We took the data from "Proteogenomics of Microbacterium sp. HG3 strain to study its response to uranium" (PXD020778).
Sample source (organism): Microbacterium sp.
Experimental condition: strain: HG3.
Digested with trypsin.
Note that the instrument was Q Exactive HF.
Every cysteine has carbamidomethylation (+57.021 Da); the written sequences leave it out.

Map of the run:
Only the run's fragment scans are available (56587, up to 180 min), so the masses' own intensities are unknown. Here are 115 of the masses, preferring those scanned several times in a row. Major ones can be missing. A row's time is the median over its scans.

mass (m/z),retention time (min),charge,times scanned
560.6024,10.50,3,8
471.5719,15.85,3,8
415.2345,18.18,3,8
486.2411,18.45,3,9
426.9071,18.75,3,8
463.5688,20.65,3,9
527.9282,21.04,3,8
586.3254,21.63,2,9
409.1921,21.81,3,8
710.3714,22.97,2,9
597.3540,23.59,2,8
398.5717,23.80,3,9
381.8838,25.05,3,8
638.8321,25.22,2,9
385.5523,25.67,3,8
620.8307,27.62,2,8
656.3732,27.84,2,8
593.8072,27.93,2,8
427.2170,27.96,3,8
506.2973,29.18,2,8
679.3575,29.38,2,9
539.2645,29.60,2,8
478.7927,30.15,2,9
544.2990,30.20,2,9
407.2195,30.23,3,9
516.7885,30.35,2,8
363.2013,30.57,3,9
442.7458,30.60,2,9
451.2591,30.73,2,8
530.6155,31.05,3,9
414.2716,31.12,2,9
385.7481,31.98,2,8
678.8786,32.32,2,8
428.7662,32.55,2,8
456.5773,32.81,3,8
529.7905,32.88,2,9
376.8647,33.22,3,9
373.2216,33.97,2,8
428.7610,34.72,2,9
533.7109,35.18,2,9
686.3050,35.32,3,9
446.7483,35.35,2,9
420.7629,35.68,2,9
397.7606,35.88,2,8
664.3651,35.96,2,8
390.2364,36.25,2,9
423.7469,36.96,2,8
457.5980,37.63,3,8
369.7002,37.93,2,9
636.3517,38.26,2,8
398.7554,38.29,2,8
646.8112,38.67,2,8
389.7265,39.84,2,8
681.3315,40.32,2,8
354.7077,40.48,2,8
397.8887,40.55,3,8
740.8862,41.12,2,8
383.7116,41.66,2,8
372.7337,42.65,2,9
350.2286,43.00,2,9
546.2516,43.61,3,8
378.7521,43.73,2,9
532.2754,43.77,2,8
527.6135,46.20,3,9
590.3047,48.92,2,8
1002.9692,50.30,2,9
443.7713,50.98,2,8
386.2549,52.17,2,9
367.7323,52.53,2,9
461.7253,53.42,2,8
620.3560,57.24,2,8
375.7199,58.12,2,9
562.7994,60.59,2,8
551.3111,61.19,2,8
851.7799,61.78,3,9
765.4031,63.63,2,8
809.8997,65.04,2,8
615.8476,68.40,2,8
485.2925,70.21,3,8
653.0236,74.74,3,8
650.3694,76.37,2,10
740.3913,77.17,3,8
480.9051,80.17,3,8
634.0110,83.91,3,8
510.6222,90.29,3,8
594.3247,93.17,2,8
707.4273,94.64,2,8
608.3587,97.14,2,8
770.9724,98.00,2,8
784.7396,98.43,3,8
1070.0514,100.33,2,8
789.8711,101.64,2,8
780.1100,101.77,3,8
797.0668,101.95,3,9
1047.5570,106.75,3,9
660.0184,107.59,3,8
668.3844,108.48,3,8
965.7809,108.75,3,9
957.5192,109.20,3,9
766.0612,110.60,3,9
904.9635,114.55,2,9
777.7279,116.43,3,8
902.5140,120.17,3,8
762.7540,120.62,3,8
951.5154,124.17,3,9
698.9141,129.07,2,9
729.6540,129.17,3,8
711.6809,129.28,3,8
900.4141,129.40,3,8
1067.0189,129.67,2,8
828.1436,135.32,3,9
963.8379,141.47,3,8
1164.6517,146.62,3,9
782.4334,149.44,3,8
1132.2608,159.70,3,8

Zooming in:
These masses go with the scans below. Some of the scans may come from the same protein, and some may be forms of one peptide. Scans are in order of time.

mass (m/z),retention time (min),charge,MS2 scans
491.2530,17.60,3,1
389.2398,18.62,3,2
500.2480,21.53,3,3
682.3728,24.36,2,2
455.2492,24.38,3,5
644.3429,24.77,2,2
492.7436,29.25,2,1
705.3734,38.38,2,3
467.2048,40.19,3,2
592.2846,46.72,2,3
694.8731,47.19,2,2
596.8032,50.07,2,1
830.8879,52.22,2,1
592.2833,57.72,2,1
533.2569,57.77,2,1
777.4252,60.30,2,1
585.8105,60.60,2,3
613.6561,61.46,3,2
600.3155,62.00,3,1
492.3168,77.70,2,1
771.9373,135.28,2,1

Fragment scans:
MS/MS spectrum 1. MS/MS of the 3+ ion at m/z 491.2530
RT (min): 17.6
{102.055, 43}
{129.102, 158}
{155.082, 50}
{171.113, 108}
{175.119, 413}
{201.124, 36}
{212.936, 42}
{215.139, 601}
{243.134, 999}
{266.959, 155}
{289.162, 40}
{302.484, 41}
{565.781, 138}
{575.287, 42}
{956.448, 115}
Proposed sequence: LEVPGSGTRPTSDR
Certainty: 0.90
Explained peaks:
175.119	y1+
575.287	y5+
565.781	y11++
243.134	b2+
215.139	a2+
155.082	PG internal
102.055	E immonium

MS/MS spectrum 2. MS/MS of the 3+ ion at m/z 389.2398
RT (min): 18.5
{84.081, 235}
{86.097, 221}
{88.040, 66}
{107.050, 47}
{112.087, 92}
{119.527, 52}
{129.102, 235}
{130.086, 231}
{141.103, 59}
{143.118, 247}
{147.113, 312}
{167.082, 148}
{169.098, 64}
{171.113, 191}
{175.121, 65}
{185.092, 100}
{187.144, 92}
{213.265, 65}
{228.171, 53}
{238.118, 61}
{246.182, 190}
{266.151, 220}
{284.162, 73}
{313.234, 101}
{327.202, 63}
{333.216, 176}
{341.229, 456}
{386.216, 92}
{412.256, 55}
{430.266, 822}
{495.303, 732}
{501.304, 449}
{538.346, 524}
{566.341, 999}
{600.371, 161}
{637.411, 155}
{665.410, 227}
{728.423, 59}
Proposed sequence: RLAPGAVAPSVK
Certainty: 0.99
Explained peaks:
147.113	y1+
246.182	y2+
333.216	y3+
430.266	y4+
501.304	y5+
600.371	y6+
728.423	y8+
341.229	b3+
495.303	b5+
566.341	b6+
665.410	b7+
129.102	y1-H2O+
130.086	y1-NH3+
228.171	y2-H2O+
412.256	y4-H2O+
327.202	y7-H2O++
313.234	a3+
538.346	a6+
637.411	a7+
141.103	AP-CO internal
143.118	AV-CO internal
167.082	PS-H2O internal
169.098	AP internal
171.113	AV internal
185.092	PS internal
266.151	PSV-H2O internal
284.162	PSV internal
84.081	K-NH3 immonium
86.097	L/I immonium
112.087	R-NH3 immonium

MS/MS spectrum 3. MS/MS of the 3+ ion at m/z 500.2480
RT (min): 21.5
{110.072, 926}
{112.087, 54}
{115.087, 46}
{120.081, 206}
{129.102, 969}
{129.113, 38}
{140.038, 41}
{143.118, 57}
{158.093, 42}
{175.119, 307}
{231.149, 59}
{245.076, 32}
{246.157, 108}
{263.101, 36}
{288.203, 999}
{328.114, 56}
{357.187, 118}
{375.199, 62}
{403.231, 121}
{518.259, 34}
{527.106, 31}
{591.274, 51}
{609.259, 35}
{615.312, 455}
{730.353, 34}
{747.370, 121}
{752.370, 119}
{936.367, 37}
Proposed sequence: KFDEAGVHPDDIR
Certainty: 0.99
Explained peaks:
175.119	y1+
288.203	y2+
403.231	y3+
518.259	y4+
615.312	y5+
752.370	y6+
591.274	b5+
747.370	b7+
158.093	y1-NH3+
245.076	DE internal
263.101	FD internal
328.114	PDD internal
110.072	H immonium
112.087	R-NH3 immonium
120.081	F immonium
129.113	R immonium

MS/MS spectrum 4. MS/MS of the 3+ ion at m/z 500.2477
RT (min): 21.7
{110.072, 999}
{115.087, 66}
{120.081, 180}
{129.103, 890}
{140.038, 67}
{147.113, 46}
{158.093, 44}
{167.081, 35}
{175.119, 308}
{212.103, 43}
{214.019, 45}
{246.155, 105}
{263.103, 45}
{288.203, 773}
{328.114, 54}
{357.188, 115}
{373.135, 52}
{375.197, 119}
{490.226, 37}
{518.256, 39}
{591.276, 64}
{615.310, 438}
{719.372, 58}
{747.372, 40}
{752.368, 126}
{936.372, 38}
The same precursor as scan 3 and at about the same time. The peaks in common include scan 3's b5+, b7+, y1+, y2+, y4+, y5+ and y6+.
Proposed sequence: KFDEAGVHPDDIR
Certainty: 0.99
Explained peaks:
175.119	y1+
288.203	y2+
518.256	y4+
615.310	y5+
752.368	y6+
591.276	b5+
747.372	b7+
158.093	y1-NH3+
719.372	a7+
263.103	FD internal
328.114	PDD internal
373.135	DEAG internal
110.072	H immonium
120.081	F immonium

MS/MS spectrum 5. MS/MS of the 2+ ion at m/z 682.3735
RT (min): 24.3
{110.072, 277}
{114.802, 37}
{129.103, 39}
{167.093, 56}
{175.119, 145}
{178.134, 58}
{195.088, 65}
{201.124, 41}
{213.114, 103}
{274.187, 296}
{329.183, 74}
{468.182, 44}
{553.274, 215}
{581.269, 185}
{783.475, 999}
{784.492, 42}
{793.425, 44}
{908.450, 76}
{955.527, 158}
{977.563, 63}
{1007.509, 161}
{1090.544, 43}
Proposed sequence: LSGEGHPAIVEVR
Certainty: 0.90
Explained peaks:
175.119	y1+
274.187	y2+
783.475	y7+
977.563	y9+
201.124	b2+
581.269	b6+
553.274	a6+
167.093	GH-CO internal
195.088	GH internal
110.072	H immonium

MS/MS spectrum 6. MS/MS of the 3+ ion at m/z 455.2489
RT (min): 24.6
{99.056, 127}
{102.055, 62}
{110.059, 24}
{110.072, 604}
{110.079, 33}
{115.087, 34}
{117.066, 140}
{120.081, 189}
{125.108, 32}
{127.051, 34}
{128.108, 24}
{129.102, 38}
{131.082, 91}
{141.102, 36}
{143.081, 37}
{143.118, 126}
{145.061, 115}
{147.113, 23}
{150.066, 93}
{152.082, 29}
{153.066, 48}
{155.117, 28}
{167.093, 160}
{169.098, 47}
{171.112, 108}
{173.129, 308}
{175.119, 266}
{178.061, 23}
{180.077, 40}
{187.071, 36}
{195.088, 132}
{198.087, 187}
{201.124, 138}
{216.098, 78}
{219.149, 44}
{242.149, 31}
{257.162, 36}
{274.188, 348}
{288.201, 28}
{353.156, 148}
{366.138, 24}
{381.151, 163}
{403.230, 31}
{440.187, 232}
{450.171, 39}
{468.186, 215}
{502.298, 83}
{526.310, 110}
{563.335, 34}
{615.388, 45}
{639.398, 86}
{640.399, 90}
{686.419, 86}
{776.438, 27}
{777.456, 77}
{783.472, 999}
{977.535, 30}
Same neutral mass as scan 5, in a different charge state and at about the same time. Shared peaks include scan 5's b2+, y1+, y2+ and y7+.
Proposed sequence: LSGEGHPAIVEVR
Certainty: 0.99
Explained peaks:
175.119	y1+
274.188	y2+
403.230	y3+
502.298	y4+
615.388	y5+
686.419	y6+
783.472	y7+
201.124	b2+
257.162	y2-NH3+
173.129	a2+
117.066	SG-CO internal
127.051	SG-H2O internal
141.102	PA-CO internal
145.061	SG internal
167.093	GH-CO internal
169.098	PA internal
187.071	GE internal
195.088	GH internal
381.151	GEGH internal
102.055	E immonium
110.072	H immonium

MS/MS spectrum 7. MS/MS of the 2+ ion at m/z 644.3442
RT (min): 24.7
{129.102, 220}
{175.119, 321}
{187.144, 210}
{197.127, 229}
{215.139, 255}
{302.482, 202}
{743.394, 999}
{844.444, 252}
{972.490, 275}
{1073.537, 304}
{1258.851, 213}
Proposed sequence: LTTGATPELQEK
Certainty: 0.90
Explained peaks:
743.394	y6+
844.444	y7+
972.490	y9+
1073.537	y10+
215.139	b2+
129.102	y1-H2O+
197.127	b2-H2O+
187.144	a2+

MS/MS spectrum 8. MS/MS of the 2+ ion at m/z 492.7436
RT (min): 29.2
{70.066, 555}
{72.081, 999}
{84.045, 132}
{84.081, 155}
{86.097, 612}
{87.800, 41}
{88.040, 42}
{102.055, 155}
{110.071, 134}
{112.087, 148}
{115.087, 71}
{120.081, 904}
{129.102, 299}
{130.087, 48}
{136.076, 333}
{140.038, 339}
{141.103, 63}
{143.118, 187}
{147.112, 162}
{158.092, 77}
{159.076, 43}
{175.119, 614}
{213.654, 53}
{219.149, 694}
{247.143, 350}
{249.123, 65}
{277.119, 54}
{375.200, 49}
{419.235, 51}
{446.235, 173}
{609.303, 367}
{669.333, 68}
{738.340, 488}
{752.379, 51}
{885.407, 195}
Proposed sequence: VFEYAAER
Certainty: 0.99
Explained peaks:
175.119	y1+
375.200	y3+
446.235	y4+
609.303	y5+
738.340	y6+
885.407	y7+
247.143	b2+
158.092	y1-NH3+
219.149	a2+
249.123	FE-CO internal
277.119	FE internal
72.081	V immonium
84.045	E-H2O immonium
102.055	E immonium
112.087	R-NH3 immonium
120.081	F immonium
136.076	Y immonium

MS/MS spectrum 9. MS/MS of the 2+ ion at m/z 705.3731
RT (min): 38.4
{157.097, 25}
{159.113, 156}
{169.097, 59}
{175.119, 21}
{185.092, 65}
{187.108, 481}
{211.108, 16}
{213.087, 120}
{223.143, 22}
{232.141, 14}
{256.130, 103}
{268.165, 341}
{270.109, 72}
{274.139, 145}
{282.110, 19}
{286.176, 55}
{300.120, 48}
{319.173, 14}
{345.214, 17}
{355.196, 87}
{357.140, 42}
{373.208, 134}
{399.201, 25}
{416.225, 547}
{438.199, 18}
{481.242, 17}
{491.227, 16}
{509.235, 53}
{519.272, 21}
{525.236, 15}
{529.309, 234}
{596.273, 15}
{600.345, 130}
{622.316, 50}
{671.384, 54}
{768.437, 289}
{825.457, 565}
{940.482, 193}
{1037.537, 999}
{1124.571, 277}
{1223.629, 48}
Proposed sequence: VSVSPDGPAALPSGR
Certainty: 0.99
Explained peaks:
175.119	y1+
232.141	y2+
319.173	y3+
416.225	y4+
529.309	y5+
600.345	y6+
671.384	y7+
768.437	y8+
825.457	y9+
940.482	y10+
1037.537	y11+
519.272	y11++
1124.571	y12+
1223.629	y13+
187.108	b2+
286.176	b3+
373.208	b4+
399.201	y4-NH3+
169.097	b2-H2O+
268.165	b3-H2O+
355.196	b4-H2O+
159.113	a2+
345.214	a4+
157.097	SP-CO internal
185.092	SP internal
213.087	PD internal
256.130	SVS-H2O internal
270.109	PDG internal
274.139	SVS internal
282.110	SPD-H2O internal
300.120	SPD internal
357.140	SPDG internal
438.199	PDGPA internal
509.235	PDGPAA internal

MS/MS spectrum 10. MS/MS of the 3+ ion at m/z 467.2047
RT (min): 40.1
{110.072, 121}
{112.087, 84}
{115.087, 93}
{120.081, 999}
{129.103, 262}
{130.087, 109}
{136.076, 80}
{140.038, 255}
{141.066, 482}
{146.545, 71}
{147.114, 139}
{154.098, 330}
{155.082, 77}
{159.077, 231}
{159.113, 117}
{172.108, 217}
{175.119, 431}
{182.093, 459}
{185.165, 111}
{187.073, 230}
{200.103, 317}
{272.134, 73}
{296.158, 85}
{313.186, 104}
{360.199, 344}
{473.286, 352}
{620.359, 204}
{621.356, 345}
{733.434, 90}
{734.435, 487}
Proposed sequence: unknown

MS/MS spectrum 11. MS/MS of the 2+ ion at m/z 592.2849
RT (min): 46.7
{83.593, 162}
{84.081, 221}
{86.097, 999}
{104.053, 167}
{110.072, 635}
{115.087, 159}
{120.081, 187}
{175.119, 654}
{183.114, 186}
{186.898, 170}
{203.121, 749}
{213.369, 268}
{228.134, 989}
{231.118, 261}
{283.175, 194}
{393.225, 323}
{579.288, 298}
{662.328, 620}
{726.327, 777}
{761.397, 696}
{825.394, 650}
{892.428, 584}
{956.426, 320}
Proposed sequence: GAVMVM[+15.9949]ADFAR
Certainty: 0.99
Explained peaks:
175.119	y1+
393.225	y3+
579.288	y5+
726.327	y6+
825.394	y7+
956.426	y8+
228.134	b3+
662.328	y6-CH4SO+
761.397	y7-CH4SO+
203.121	VM-CO internal
231.118	VM internal
104.053	M immonium
120.081	F immonium

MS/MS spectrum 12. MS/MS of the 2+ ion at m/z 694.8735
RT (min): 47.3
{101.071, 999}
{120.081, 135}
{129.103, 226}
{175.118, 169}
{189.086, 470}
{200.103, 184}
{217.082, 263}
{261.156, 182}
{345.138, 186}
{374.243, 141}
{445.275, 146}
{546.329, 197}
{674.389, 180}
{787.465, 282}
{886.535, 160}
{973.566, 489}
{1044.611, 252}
Proposed sequence: SEQASVLQTALNK
Certainty: 0.99
Explained peaks:
261.156	y2+
374.243	y3+
445.275	y4+
546.329	y5+
674.389	y6+
787.465	y7+
886.535	y8+
973.566	y9+
1044.611	y10+
217.082	b2+
345.138	b3+
129.103	y1-H2O+
189.086	a2+
200.103	QA internal
101.071	Q immonium

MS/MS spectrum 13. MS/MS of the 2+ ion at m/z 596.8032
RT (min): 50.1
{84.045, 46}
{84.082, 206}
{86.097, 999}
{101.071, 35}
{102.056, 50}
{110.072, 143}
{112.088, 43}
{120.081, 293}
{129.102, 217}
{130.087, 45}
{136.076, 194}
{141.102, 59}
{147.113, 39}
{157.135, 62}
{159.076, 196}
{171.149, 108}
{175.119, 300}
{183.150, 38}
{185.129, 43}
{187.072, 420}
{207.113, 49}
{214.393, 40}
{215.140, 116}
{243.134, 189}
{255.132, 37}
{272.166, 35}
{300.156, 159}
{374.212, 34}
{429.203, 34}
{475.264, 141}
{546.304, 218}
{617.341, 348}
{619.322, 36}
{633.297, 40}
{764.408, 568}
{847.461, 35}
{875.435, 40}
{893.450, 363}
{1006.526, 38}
Proposed sequence: DALEFAATAQR
Certainty: 0.99
Explained peaks:
175.119	y1+
374.212	y3+
475.264	y4+
546.304	y5+
617.341	y6+
764.408	y7+
893.450	y8+
1006.526	y9+
187.072	b2+
300.156	b3+
429.203	b4+
875.435	y8-H2O+
159.076	a2+
157.135	AL-CO internal
185.129	AL internal
215.140	LE-CO internal
243.134	LE internal
84.045	E-H2O immonium
86.097	L/I immonium
101.071	Q immonium
102.056	E immonium
112.088	R-NH3 immonium
120.081	F immonium

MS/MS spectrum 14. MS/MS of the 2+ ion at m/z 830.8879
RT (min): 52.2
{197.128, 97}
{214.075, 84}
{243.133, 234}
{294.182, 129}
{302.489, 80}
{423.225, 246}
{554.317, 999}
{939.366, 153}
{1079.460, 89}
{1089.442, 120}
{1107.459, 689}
Proposed sequence: HPEESETEPAPPVEL
Certainty: 0.60
Alternatives: another sequence or form (0.40)
Explained peaks:
554.317	y5+
939.366	b8+
1107.459	b10+
243.133	y2-H2O+
1089.442	b10-H2O+
1079.460	a10+
197.128	PV internal
294.182	PPV internal
423.225	PPVE internal

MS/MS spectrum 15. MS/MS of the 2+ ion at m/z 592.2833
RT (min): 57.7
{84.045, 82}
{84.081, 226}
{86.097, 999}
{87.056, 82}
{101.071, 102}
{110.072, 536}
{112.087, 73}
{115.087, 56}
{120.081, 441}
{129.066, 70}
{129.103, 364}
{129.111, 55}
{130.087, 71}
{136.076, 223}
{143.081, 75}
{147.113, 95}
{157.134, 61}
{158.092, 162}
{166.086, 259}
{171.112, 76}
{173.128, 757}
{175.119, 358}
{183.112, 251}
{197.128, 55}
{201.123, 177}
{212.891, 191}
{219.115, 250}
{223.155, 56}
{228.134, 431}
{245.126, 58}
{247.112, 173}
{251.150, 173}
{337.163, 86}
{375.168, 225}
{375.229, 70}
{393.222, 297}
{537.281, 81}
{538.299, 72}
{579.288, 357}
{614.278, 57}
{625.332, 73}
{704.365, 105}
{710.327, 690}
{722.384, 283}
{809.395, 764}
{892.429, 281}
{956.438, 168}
Same precursor as scan 11, but 11 min later. A modification may sit on another residue here, which would move the fragments between the two sites. Recurring here: that scan's b3+, y1+, y3+, y5+ and y8+.
Proposed sequence: GAVM[+15.9949]VMADFAR
Certainty: 0.99
Explained peaks:
175.119	y1+
393.222	y3+
579.288	y5+
710.327	y6+
809.395	y7+
956.438	y8+
129.066	b2+
228.134	b3+
375.168	b4+
158.092	y1-NH3+
892.429	y8-CH4SO+
101.071	a2+
112.087	R-NH3 immonium
120.081	F immonium
129.111	R immonium

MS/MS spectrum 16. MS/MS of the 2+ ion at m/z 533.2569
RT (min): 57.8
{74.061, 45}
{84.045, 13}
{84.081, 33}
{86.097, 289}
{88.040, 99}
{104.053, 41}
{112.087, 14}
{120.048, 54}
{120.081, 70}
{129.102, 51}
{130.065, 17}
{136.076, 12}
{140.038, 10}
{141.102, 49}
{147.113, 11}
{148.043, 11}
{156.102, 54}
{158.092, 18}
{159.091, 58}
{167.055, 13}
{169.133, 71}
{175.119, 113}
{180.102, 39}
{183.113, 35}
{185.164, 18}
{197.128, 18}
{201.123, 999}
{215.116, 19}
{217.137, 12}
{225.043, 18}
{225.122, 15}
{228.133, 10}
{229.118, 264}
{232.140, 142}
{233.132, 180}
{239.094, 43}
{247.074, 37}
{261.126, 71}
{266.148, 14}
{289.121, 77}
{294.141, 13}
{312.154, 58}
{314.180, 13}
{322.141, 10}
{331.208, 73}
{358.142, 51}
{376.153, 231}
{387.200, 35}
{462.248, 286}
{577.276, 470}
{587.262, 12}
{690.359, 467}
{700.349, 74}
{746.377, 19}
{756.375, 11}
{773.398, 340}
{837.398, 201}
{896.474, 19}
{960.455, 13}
Proposed sequence: DIM[+15.9949]IDMVGR
Certainty: 0.85
Alternatives: DLM[+15.9949]LDMVGR (0.10)
Explained peaks (top candidate):
175.119	y1+
232.140	y2+
331.208	y3+
462.248	y4+
577.276	y5+
690.359	y6+
837.398	y7+
229.118	b2+
376.153	b3+
158.092	y1-NH3+
215.116	y2-NH3+
314.180	y3-NH3+
773.398	y7-CH4SO+
312.154	b3-CH4SO+
358.142	b3-H2O+
88.040	a1+
201.123	a2+
233.132	IM[+15.9949]-CO internal
247.074	DM internal
261.126	IM[+15.9949] internal
86.097	L/I immonium
104.053	M immonium
112.087	R-NH3 immonium

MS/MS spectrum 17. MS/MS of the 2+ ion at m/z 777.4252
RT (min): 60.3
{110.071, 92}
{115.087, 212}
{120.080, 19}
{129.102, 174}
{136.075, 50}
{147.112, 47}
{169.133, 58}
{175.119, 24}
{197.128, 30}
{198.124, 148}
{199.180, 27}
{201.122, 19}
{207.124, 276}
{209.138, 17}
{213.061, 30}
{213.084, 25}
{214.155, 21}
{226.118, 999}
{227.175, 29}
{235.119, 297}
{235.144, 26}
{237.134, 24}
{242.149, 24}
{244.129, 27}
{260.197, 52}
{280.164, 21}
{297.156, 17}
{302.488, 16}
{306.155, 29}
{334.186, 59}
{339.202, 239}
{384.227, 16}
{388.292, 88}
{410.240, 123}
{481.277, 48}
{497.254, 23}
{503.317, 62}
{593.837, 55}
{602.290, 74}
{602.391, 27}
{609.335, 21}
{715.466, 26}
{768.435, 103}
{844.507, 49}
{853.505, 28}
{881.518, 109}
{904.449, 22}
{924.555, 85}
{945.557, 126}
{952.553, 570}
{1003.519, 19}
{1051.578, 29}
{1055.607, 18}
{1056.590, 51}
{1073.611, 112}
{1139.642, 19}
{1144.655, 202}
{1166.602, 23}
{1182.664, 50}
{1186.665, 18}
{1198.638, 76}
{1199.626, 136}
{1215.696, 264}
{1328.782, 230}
Proposed sequence: NLRDVAVLAPHVYS
Certainty: 0.90
Explained peaks:
602.290	y5+
768.435	b7+
881.518	b8+
952.553	b9+
1186.665	b11+
593.837	b11++
924.555	a9+
110.071	H immonium
136.075	Y immonium

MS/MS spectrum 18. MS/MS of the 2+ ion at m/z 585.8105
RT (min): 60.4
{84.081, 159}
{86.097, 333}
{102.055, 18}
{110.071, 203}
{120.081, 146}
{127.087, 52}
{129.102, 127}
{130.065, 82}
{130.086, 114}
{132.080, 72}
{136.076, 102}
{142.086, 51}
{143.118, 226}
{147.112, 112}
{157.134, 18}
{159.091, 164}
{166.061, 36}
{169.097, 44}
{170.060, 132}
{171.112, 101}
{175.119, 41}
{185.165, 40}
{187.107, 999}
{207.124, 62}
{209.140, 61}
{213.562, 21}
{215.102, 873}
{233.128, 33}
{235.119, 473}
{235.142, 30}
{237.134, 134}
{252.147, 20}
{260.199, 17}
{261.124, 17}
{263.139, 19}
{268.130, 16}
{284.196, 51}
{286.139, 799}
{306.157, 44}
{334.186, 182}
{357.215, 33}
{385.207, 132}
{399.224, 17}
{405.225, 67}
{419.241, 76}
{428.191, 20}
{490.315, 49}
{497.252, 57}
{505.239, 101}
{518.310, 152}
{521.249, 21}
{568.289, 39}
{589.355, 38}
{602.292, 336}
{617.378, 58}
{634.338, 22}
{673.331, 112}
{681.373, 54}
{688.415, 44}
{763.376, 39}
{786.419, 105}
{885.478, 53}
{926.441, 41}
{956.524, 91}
Proposed sequence: DVAVLAPHVYS
Certainty: 0.99
Explained peaks:
505.239	y4+
602.292	y5+
673.331	y6+
786.419	y7+
885.478	y8+
956.524	y9+
215.102	b2+
286.139	b3+
385.207	b4+
268.130	b3-H2O+
187.107	a2+
357.215	a4+
143.118	VA-CO internal
169.097	AP internal
171.112	VA internal
207.124	PH-CO internal
209.140	HV-CO internal
235.119	PH internal
235.142	VY-CO internal
237.134	HV internal
263.139	VY internal
284.196	AVL internal
334.186	PHV internal
405.225	APHV internal
419.241	LAPH internal
497.252	PHVY internal
86.097	L/I immonium
110.071	H immonium
136.076	Y immonium
Likely also present: FPYELSAGMR/2 at m/z 585.78, with y1+ 175.119, y2+ 306.157, y5+ 521.249, y6+ 634.338, y7+ 763.376, y8+ 926.441

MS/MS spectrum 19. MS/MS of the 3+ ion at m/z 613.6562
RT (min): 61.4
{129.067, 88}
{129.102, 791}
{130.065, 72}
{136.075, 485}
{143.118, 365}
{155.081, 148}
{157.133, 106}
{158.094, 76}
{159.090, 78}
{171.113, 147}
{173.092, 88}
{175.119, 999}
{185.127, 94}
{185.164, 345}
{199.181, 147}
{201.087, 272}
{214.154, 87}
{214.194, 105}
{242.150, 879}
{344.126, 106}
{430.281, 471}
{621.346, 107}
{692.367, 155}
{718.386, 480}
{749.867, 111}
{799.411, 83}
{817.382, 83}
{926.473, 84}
Proposed sequence: AGIVDLEHGIMASDRVR
Certainty: 0.90
Explained peaks:
175.119	y1+
430.281	y3+
692.367	y12++
749.867	y13++
799.411	y14++
129.067	b2+
242.150	b3+
158.094	y1-NH3+
214.154	a3+
143.118	GI-CO internal
171.113	GI internal

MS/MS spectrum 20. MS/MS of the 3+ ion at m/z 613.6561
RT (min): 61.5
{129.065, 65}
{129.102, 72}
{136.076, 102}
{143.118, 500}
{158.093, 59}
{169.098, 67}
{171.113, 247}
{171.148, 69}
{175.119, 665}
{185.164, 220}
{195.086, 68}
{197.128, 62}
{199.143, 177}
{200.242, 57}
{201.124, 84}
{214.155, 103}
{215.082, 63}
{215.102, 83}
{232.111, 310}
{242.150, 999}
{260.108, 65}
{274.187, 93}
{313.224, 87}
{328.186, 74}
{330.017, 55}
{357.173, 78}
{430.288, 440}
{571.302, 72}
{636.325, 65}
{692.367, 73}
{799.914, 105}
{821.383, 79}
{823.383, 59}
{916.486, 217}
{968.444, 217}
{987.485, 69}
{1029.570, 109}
The same precursor as scan 19 and at about the same time. Recurring here: that scan's b2+, b3+, y1+, y3+ and y12++.
Proposed sequence: AGIVDLEHGIMASDRVR
Certainty: 0.90
Explained peaks:
175.119	y1+
274.187	y2+
430.288	y3+
571.302	y10++
692.367	y12++
129.065	b2+
242.150	b3+
158.093	y1-NH3+
214.155	a3+
143.118	GI-CO internal
171.113	GI internal
195.086	HG internal
215.102	VD internal
328.186	IVD internal

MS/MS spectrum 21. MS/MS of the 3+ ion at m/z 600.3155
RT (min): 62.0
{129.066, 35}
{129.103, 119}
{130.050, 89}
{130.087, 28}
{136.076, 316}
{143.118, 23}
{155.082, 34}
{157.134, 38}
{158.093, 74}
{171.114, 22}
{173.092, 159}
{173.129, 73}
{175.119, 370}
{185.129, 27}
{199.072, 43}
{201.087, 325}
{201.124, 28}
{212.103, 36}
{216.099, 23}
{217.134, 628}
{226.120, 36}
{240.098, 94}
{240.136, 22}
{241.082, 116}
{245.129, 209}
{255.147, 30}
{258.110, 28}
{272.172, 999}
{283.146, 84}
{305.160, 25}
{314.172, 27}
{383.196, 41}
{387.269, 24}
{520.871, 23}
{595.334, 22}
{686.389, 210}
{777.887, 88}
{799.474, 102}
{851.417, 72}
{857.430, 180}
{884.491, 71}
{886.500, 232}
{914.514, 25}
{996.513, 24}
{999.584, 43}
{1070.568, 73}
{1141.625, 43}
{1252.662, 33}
Proposed sequence: [+42.0106]-SEQASVLQTALNKDPR
Certainty: 0.90
Explained peaks:
175.119	y1+
272.172	y2+
914.514	y8+
130.050	b1+
158.093	y1-NH3+
255.147	y2-NH3+
241.082	b2-H2O+

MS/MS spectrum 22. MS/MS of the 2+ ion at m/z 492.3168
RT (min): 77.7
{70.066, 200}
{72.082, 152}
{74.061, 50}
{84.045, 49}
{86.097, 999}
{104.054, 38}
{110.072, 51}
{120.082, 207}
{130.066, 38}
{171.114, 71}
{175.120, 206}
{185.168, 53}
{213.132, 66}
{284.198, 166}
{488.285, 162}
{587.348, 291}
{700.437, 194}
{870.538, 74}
Proposed sequence: LGILVALER
Certainty: 0.98
Explained peaks:
175.120	y1+
488.285	y4+
587.348	y5+
700.437	y6+
870.538	y8+
171.114	b2+
284.198	b3+
72.082	V immonium
84.045	E-H2O immonium
86.097	L/I immonium

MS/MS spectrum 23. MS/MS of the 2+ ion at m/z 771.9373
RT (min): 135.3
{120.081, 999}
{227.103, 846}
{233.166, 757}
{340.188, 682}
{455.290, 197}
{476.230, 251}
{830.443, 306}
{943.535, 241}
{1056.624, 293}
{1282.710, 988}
Proposed sequence: FLPELIQLIWDR
Certainty: 0.90
Explained peaks:
476.230	y3+
830.443	y6+
943.535	y7+
1056.624	y8+
1282.710	y10+
233.166	a2+
227.103	PE internal
340.188	LPE internal
120.081	F immonium

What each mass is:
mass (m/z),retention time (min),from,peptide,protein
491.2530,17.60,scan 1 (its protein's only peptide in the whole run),LEVPGSGTRPTSDR,rsmD (rests on one peptide)
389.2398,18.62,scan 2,RLAPGAVAPSVK,-
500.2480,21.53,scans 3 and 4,KFDEAGVHPDDIR,-
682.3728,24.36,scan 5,LSGEGHPAIVEVR,-
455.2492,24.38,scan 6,LSGEGHPAIVEVR,-
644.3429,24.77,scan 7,LTTGATPELQEK,-
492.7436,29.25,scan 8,VFEYAAER,-
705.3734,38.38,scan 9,VSVSPDGPAALPSGR,-
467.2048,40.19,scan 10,not assigned,-
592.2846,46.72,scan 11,GAVMVM[+15.9949]ADFAR,hpt
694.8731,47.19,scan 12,SEQASVLQTALNK,rplW
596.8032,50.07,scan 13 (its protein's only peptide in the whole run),DALEFAATAQR,Carboxylic ester hydrolase (A0AAD3ZYP7) (rests on one peptide)
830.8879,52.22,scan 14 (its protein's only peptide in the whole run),HPEESETEPAPPVEL (uncertain),"Methionine/alanine import family NSS transporter small subunit (A0ACD4B869), if the peptide is right (rests on one peptide)"
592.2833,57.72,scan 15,GAVM[+15.9949]VMADFAR,hpt
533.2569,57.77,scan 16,DIM[+15.9949]IDMVGR,-
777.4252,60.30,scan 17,NLRDVAVLAPHVYS,hpt
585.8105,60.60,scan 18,DVAVLAPHVYS,hpt
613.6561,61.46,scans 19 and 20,AGIVDLEHGIMASDRVR,-
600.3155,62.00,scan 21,[+42.0106]-SEQASVLQTALNKDPR,rplW
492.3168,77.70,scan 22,LGILVALER,-
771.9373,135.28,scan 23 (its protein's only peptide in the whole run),FLPELIQLIWDR,Zinc-dependent alcohol dehydrogenase family protein (A0AAJ5VB02) (rests on one peptide)

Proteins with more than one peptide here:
- Scans 11, 15, 17 and 18: 3 peptides of Hypoxanthine phosphoribosyltransferase (hpt, A0ACD4B724, Microbacterium maritypicum). These scans cover residues 48-58 and 170-183 of its 183 residues.
- Scans 12 and 21: 2 peptides of 50S ribosomal protein L23 (rplW, A0ACD4B480, Microbacterium maritypicum). These scans cover residues 2-17 of its 107 residues.